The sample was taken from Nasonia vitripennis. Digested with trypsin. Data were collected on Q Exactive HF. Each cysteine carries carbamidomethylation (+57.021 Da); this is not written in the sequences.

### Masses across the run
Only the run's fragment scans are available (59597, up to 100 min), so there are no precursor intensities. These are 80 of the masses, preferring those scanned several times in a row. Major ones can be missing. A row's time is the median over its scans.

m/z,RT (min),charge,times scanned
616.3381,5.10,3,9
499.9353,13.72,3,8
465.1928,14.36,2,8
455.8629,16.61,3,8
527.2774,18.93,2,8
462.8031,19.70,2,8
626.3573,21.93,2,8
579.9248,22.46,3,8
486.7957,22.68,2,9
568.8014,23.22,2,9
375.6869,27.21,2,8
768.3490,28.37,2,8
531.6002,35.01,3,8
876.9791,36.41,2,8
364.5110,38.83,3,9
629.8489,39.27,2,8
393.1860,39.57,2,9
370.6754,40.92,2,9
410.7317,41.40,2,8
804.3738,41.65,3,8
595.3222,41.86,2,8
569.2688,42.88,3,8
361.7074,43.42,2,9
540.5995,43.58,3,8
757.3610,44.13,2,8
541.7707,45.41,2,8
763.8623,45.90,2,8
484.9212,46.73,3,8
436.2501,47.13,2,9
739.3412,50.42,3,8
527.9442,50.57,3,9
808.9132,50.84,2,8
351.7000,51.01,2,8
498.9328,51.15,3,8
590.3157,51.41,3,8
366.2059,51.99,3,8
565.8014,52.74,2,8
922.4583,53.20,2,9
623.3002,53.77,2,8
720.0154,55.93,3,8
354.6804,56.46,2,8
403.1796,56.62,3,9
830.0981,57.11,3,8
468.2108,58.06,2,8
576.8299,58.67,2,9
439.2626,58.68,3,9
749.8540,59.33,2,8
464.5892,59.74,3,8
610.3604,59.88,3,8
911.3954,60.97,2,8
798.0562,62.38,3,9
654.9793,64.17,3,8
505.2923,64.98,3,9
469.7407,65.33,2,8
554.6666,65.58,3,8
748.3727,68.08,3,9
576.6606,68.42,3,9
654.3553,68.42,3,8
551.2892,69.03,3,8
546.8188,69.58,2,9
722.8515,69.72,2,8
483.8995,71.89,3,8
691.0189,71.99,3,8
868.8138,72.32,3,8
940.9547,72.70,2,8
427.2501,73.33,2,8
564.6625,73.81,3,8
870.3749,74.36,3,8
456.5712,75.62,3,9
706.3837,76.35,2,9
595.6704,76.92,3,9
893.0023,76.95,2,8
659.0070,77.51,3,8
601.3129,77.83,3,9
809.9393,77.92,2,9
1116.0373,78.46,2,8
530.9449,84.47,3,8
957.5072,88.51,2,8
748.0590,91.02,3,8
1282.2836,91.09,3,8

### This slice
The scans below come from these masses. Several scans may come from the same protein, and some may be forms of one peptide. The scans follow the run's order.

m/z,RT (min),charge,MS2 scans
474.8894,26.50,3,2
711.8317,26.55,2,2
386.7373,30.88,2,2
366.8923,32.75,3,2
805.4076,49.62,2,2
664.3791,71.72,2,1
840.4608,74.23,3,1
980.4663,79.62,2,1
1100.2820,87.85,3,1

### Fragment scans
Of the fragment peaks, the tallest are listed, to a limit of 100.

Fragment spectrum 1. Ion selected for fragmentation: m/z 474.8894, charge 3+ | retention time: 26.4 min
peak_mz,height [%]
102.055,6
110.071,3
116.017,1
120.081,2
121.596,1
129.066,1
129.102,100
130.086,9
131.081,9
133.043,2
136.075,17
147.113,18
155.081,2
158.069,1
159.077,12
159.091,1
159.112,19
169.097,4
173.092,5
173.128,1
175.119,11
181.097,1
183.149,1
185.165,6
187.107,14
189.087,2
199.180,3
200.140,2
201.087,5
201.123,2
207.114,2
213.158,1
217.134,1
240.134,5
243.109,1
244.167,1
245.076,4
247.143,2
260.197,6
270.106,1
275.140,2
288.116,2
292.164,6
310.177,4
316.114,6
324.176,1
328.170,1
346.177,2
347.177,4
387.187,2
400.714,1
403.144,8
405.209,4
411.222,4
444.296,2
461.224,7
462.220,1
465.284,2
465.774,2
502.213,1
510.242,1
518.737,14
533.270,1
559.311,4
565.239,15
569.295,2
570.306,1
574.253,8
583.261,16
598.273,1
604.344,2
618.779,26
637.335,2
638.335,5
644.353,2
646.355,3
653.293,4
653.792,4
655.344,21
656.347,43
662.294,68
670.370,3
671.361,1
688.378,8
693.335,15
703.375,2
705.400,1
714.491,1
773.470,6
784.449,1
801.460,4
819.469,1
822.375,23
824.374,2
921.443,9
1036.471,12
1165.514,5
Fragment ions: 175.119 = y1 +R, 405.209 = y3 +TE, 565.239 = y4 +C, 693.335 = y5 +K, 822.375 = y6 +E, 921.443 = y7 +V, 461.224 = y7²⁺, 1036.471 = y8 +D, 518.737 = y8²⁺, 1165.514 = y9 +E, 583.261 = y9²⁺, 618.779 = y10²⁺ +A, 662.294 = y11²⁺ +S, 187.107 = b2 +VS, 387.187 = b4 +AE, 502.213 = b5 +D, 574.253 = y9-H2O²⁺, 653.293 = y11-H2O²⁺, 169.097 = b2-H2O, 240.134 = b3-H2O, 159.112 = a2, 131.081 = int SA-CO, 159.077 = int SA, 173.092 = int AE-CO, 201.087 = int AE, 245.076 = int ED, 270.106 = int SAE-H2O, 288.116 = int SAE, 316.114 = int AED, 403.144 = int SAED, 102.055 = imm. E, 133.043 = imm. C(cam), 653.792 = y11-H2O²⁺ 13C
Top candidate: VSAEDVEKCTER
Reliability: almost certain, 99%

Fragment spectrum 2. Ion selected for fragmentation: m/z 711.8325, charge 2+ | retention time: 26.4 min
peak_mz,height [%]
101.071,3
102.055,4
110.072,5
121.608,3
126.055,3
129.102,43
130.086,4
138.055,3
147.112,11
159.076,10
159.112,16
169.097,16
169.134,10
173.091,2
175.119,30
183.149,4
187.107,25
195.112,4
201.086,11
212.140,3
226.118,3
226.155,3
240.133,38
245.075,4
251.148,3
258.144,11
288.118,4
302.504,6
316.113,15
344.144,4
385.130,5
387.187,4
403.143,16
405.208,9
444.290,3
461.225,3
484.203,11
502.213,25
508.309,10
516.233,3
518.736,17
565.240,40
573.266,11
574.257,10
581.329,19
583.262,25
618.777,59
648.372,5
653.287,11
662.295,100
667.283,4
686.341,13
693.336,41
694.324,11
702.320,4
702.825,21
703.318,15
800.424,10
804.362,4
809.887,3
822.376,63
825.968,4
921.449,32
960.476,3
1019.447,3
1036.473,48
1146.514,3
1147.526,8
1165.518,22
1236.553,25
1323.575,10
The same neutral mass as scan 1, at another charge and at about the same time. Recurring here: that scan's y7, y7²⁺, y8, y8²⁺, y9, y9²⁺, y10²⁺ and y11²⁺.
Fragment ions: 175.119 = y1 +R, 405.208 = y3 +TE, 565.240 = y4 +C, 693.336 = y5 +K, 822.376 = y6 +E, 921.449 = y7 +V, 461.225 = y7²⁺, 1036.473 = y8 +D, 518.736 = y8²⁺, 1165.518 = y9 +E, 583.262 = y9²⁺, 1236.553 = y10 +A, 618.777 = y10²⁺, 1323.575 = y11 +S, 662.295 = y11²⁺, 187.107 = b2 +VS, 258.144 = b3 +A, 387.187 = b4 +E, 502.213 = b5 +D, 804.362 = y6-H2O, 1019.447 = y8-NH3, 574.257 = y9-H2O²⁺, 653.287 = y11-H2O²⁺, 169.097 = b2-H2O, 240.133 = b3-H2O, 484.203 = b5-H2O, 159.112 = a2, 702.825 = p-H2O²⁺, 703.318 = p-NH3²⁺, 159.076 = int SA, 173.091 = int AE-CO, 201.086 = int AE, 245.075 = int ED, 288.118 = int SAE, 316.113 = int AED, 344.144 = int EDV, 403.143 = int SAED, 102.055 = imm. E
Top candidate: VSAEDVEKCTER
Reliability: almost certain, 99%

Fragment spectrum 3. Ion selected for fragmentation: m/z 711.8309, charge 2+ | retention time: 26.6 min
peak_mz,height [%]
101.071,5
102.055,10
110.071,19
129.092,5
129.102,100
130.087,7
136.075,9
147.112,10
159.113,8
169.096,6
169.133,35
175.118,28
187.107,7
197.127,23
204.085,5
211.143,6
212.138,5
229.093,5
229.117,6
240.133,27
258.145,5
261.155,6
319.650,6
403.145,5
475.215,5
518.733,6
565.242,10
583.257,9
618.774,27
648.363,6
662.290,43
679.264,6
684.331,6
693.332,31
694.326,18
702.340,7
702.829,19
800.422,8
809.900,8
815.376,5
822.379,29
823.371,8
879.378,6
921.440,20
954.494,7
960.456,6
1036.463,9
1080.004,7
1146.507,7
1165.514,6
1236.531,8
The same neutral mass as scan 1, in a different charge state and at about the same time. Shared peaks include scan 1's y6, y7, y8, y8²⁺, y9, y9²⁺, y10²⁺ and y11²⁺.
Fragment ions: 175.118 = y1 +R, 565.242 = y4 +CTE, 693.332 = y5 +K, 822.379 = y6 +E, 921.440 = y7 +V, 1036.463 = y8 +D, 518.733 = y8²⁺, 1165.514 = y9 +E, 583.257 = y9²⁺, 1236.531 = y10 +A, 618.774 = y10²⁺, 662.290 = y11²⁺ +S, 187.107 = b2 +VS, 258.145 = b3 +A, 169.096 = b2-H2O, 240.133 = b3-H2O, 159.113 = a2, 702.829 = p-H2O²⁺, 229.117 = int VE, 403.145 = int SAED, 102.055 = imm. E
Top candidate: VSAEDVEKCTER
Reliability: almost certain, 99%

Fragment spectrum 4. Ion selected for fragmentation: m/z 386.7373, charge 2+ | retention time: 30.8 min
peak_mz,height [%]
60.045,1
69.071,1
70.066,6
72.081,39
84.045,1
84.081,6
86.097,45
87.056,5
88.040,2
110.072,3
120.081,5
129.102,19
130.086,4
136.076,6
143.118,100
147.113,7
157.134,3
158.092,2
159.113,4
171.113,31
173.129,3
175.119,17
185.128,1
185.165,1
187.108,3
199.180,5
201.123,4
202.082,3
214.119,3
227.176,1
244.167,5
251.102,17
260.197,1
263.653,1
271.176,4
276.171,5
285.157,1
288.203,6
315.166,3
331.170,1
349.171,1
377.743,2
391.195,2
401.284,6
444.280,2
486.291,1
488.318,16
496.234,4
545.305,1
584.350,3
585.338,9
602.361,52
Fragment ions: 175.119 = y1 +R, 288.203 = y2 +L, 401.284 = y3 +I, 488.318 = y4 +S, 602.361 = y5 +N, 171.113 = b2 +AV, 285.157 = b3 +N, 158.092 = y1-NH3, 271.176 = y2-NH3, 584.350 = y5-H2O, 585.338 = y5-NH3, 143.118 = a2, 173.129 = int SI-CO, 199.180 = int IL-CO, 201.123 = int SI, 202.082 = int NS, 214.119 = int VN, 227.176 = int IL, 315.166 = int NSI, 60.045 = imm. S, 72.081 = imm. V, 86.097 = imm. L/I, 87.056 = imm. N
Top candidate: AVNSILR
Reliability: almost certain, 99%

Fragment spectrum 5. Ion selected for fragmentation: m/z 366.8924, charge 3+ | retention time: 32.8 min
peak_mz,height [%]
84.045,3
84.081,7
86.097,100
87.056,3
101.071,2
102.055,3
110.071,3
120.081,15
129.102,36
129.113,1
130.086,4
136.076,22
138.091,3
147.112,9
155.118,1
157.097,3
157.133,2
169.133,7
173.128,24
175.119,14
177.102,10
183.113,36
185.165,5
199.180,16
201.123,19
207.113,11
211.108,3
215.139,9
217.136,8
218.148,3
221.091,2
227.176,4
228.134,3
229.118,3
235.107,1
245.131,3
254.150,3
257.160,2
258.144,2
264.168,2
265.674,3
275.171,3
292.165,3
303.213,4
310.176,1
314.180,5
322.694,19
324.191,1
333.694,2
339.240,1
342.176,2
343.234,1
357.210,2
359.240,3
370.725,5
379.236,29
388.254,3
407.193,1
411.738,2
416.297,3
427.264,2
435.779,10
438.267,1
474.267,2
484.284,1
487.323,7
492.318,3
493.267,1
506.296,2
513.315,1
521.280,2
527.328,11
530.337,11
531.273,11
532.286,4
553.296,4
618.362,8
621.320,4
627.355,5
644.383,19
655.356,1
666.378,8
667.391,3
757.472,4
Fragment ions: 175.119 = y1 +R, 303.213 = y2 +K, 416.297 = y3 +I, 530.337 = y4 +N, 265.674 = y4²⁺, 644.383 = y5 +N, 322.694 = y5²⁺, 757.472 = y6 +L, 379.236 = y6²⁺, 435.779 = y7²⁺ +L, 229.118 = b2 +EV, 513.315 = y4-NH3, 257.160 = y4-NH3²⁺, 627.355 = y5-NH3, 314.180 = y5-NH3²⁺, 370.725 = y6-NH3²⁺, 427.264 = y7-NH3²⁺, 211.108 = b2-H2O, 324.191 = b3-H2O, 102.055 = a1, 201.123 = a2, 199.180 = int LL-CO, 227.176 = int LL, 228.134 = int LN, 342.176 = int LNN, 84.045 = imm. E-H2O, 84.081 = imm. K-NH3, 86.097 = imm. L/I, 87.056 = imm. N, 129.113 = imm. R
Top candidate: EVLLNNIKR
Reliability: almost certain, 99%

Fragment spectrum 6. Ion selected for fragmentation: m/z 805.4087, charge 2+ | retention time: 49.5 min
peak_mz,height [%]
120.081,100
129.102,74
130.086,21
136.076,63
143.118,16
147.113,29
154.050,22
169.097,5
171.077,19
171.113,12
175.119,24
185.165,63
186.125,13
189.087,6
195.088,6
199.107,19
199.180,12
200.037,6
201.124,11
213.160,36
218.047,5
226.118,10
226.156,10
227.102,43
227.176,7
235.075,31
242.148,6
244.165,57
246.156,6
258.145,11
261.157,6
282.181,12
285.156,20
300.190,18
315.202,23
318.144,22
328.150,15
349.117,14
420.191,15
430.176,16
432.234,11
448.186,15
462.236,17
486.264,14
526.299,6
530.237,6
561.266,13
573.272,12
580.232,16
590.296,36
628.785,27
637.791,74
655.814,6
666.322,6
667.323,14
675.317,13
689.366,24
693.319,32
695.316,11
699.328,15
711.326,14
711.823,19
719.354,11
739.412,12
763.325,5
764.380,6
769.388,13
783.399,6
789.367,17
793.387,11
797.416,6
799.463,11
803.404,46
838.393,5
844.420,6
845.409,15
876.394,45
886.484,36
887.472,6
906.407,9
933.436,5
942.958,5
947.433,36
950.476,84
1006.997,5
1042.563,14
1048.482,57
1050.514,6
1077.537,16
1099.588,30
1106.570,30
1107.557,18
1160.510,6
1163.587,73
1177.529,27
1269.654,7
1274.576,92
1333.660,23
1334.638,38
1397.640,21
Fragment ions: 147.113 = y1 +K, 244.165 = y2 +P, 315.202 = y3 +A, 462.236 = y4 +M[Oxidation], 590.296 = y5 +Q, 689.366 = y6 +V, 803.404 = y7 +N, 950.476 = y8 +F, 1106.570 = y10 +GV, 1163.587 = y11 +G, 655.814 = y12²⁺ +M[Oxidation], 1397.640 = y13 +S, 699.328 = y13²⁺, 213.160 = b2 +IV, 300.190 = b3 +S, 561.266 = b6 +M[Oxidation]GG, 129.102 = y1-H2O, 130.086 = y1-NH3, 226.156 = y2-H2O, 526.299 = y5-CH4SO, 573.272 = y5-NH3, 739.412 = y7-CH4SO, 933.436 = y8-NH3, 1042.563 = y10-CH4SO, 1099.588 = y11-CH4SO, 1333.660 = y13-CH4SO, 282.181 = b3-H2O, 185.165 = a2, 349.117 = int SM[Oxidation]GG, 120.081 = imm. F
Top candidate: IVSM[Oxidation]GGVFNVQM[Oxidation]APK
Reliability: almost certain, 99%
Probably co-isolated: STFPETASNNEWAR/2 at m/z 805.37, with 175.119 = y1, 189.087 = b2, 246.156 = y2, 432.234 = y3, 675.317 = y5, 789.367 = y6, 876.394 = y7, 947.433 = y8, 1048.482 = y9, 1177.529 = y10, 1274.576 = y11

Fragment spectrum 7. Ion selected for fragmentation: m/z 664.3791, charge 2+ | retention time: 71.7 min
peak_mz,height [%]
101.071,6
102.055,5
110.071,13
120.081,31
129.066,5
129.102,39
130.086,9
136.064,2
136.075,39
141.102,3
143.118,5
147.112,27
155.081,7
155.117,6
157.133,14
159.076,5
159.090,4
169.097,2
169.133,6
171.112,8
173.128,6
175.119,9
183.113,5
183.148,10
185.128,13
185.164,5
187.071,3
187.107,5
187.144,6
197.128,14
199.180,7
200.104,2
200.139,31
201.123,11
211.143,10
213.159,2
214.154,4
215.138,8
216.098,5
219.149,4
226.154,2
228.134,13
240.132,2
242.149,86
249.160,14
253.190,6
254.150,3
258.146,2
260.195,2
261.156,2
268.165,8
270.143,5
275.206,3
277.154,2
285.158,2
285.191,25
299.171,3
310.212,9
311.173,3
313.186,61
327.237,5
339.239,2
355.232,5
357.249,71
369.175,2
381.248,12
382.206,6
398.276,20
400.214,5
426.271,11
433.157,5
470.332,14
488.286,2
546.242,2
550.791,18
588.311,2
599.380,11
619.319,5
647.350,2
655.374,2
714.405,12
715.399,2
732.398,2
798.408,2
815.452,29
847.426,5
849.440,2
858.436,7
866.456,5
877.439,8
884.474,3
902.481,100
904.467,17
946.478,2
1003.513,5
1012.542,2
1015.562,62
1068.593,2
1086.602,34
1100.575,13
Fragment ions: 147.112 = y1 +K, 260.195 = y2 +I, 357.249 = y3 +P, 470.332 = y4 +L, 599.380 = y5 +E, 714.405 = y6 +D, 815.452 = y7 +T, 902.481 = y8 +S, 1015.562 = y9 +L, 1086.602 = y10 +A, 129.066 = b2 +AG, 242.149 = b3 +L, 313.186 = b4 +A, 426.271 = b5 +L, 129.102 = y1-H2O, 130.086 = y1-NH3, 339.239 = y3-H2O, 884.474 = y8-H2O, 1068.593 = y10-H2O, 101.071 = a2, 214.154 = a3, 285.191 = a4, 398.276 = a5, 655.374 = p-H2O²⁺, 143.118 = int GL-CO, 157.133 = int LA-CO, 171.112 = int GL, 173.128 = int LS-CO, 183.113 = int LS-H2O, 183.148 = int LP-CO, 185.128 = int LA, 201.123 = int LS, 211.143 = int LP, 355.232 = int GLAL, 433.157 = int STDE, 102.055 = imm. E
Top candidate: AGLALSTDELPIK
Reliability: almost certain, 99%

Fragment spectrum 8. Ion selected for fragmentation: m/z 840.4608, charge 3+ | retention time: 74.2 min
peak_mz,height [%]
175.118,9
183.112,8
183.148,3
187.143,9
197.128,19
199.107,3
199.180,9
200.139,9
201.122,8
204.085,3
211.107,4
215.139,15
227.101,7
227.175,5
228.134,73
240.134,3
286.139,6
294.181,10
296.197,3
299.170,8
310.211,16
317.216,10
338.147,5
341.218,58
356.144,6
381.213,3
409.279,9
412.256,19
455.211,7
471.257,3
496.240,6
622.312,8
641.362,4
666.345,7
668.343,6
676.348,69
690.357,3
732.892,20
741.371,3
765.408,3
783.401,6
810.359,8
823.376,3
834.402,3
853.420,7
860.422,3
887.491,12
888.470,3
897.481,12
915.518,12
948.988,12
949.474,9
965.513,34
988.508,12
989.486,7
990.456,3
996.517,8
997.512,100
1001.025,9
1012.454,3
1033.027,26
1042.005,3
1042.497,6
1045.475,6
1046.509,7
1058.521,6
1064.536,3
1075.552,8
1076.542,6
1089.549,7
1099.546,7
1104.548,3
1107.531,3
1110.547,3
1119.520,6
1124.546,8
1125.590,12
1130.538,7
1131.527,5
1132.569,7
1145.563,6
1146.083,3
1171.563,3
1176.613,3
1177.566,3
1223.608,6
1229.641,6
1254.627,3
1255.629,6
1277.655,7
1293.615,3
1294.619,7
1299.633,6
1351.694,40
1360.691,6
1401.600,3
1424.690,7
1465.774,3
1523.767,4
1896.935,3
Fragment ions: 317.216 = y3 +GLK, 887.491 = y8, 1075.552 = y10 +ST, 1176.613 = y11 +T, 1277.655 = y12 +T, 1424.690 = y13 +M[Oxidation], 1523.767 = y14 +V, 1896.935 = y17 +PLY, 948.988 = y17²⁺, 997.512 = y18²⁺ +P, 1033.027 = y19²⁺ +A, 228.134 = b2 +IN, 341.218 = b3 +L, 1058.521 = y10-NH3, 1360.691 = y13-CH4SO, 965.513 = y18-CH4SO²⁺, 988.508 = y18-H2O²⁺, 1001.025 = y19-CH4SO²⁺, 211.107 = b2-NH3, 200.139 = a2, 286.139 = int STP, 412.256 = int NLIA, 471.257 = int PPLY
Top candidate: INLIAPPLYVM[Oxidation]TTSTPEKTDGLK via the M+1 peak
Reliability: almost certain, 99%

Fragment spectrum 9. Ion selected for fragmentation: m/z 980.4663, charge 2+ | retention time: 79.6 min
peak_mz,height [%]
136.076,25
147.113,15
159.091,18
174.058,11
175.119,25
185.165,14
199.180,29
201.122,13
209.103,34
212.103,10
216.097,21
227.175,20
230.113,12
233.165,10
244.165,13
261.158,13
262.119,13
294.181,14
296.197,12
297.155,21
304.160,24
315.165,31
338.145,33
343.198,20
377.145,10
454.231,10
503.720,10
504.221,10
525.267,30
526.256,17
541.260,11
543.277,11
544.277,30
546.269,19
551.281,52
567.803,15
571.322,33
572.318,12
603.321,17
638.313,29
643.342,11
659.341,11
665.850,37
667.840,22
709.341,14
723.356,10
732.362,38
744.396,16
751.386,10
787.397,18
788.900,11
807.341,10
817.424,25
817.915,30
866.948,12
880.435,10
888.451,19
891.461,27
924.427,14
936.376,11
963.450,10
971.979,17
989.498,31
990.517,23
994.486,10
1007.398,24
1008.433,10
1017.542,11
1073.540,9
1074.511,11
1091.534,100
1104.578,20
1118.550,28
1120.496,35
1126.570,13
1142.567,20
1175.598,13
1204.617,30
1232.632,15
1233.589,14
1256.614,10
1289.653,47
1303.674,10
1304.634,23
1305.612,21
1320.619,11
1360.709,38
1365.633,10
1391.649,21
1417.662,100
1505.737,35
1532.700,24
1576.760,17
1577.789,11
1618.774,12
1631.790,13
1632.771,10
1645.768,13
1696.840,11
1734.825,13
Fragment ions: 175.119 = y1 +R, 304.160 = y2 +E, 807.341 = y6, 936.376 = y7 +E, 1007.398 = y8 +A, 1120.496 = y9 +L, 1233.589 = y10 +I, 1320.619 = y11 +S, 1417.662 = y12 +P, 709.341 = y12²⁺, 1532.700 = y13 +D, 1645.768 = y14 +L, 216.097 = b2 +QS, 315.165 = b3 +V, 543.277 = b5 +LD, 297.155 = b3-H2O, 525.267 = b5-H2O, 526.256 = b5-NH3
Top candidate: QSVLDPSILAECDLDER
Reliability: almost certain, 99%

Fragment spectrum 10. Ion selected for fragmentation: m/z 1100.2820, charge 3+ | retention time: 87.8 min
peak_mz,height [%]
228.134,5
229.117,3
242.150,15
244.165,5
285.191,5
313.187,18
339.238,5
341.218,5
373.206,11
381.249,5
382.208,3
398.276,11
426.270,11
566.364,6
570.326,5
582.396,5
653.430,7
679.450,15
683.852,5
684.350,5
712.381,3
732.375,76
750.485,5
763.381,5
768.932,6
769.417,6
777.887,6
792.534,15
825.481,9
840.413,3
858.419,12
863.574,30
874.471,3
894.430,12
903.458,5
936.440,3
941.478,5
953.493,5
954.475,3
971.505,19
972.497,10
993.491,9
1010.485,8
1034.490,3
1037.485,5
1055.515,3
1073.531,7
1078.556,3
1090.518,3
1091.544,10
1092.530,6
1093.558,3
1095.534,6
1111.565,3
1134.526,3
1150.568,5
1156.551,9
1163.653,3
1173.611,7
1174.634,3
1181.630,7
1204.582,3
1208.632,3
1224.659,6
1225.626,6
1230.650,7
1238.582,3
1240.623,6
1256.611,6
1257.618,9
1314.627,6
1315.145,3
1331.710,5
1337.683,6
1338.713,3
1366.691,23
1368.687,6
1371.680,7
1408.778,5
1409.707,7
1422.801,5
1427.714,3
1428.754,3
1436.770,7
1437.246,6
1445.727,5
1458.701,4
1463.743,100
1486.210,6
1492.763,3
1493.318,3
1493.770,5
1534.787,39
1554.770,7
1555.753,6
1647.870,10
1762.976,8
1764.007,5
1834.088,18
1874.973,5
Fragment ions: 373.206 = y3 +PEK, 763.381 = y7, 894.430 = y8 +M, 993.491 = y9 +V, 1156.551 = y10 +Y, 1366.691 = y12 +PL, 683.852 = y12²⁺, 1463.743 = y13 +P, 732.375 = y13²⁺, 1534.787 = y14 +A, 1647.870 = y15 +I, 1874.973 = y17 +NL, 1163.653 = y21²⁺, 242.150 = b3 +AGL, 313.187 = b4 +A, 426.270 = b5 +L, 858.419 = b9, 971.505 = b10 +L, 1181.630 = b12 +PI, 1422.801 = b14 +KI, 768.932 = b15²⁺ +N, 825.481 = b16²⁺ +L, 1834.088 = b18 +IA, 229.117 = y4-NH3²⁺, 1445.727 = y13-H2O, 840.413 = b9-H2O, 953.493 = b10-H2O, 285.191 = a4, 398.276 = a5, 228.134 = int IN, 339.238 = int PIK, 341.218 = int INL, 566.364 = int PIKIN, 570.326 = int PPLYV, 679.450 = int PIKINL, 684.350 = y12²⁺ 13C
Top candidate: AGLALSTDELPIKINLIAPPLYVMTTSTPEK via the M+2 peak
Reliability: almost certain, 99%

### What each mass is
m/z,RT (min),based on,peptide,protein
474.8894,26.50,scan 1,VSAEDVEKCTER,Eukaryotic translation initiation factor 2 subunit 1 (A0A7M7G423)
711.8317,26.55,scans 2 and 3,VSAEDVEKCTER,Eukaryotic translation initiation factor 2 subunit 1 (A0A7M7G423)
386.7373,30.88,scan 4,AVNSILR,Eukaryotic translation initiation factor 2 subunit 1 (A0A7M7G423)
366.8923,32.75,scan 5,EVLLNNIKR,Eukaryotic translation initiation factor 2 subunit 1 (A0A7M7G423)
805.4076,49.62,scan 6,IVSM[Oxidation]GGVFNVQM[Oxidation]APK,Eukaryotic translation initiation factor 2 subunit 1 (A0A7M7G423)
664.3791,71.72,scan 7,AGLALSTDELPIK,Eukaryotic translation initiation factor 2 subunit 1 (A0A7M7G423)
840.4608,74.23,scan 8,INLIAPPLYVM[Oxidation]TTSTPEKTDGLK via the M+1 peak,Eukaryotic translation initiation factor 2 subunit 1 (A0A7M7G423)
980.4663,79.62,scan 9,QSVLDPSILAECDLDER,Eukaryotic translation initiation factor 2 subunit 1 (A0A7M7G423)
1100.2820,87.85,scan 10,AGLALSTDELPIKINLIAPPLYVMTTSTPEK via the M+2 peak,Eukaryotic translation initiation factor 2 subunit 1 (A0A7M7G423)

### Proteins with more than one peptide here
- Scans 1, 2, 3, 4, 5, 6, 7, 8, 9 and 10: 8 peptides of Eukaryotic translation initiation factor 2 subunit 1 (100119627, A0A7M7G423). These scans cover residues 89-100, 106-112, 154-170, 173-181, 213-248 and 261-275 of its 334 residues.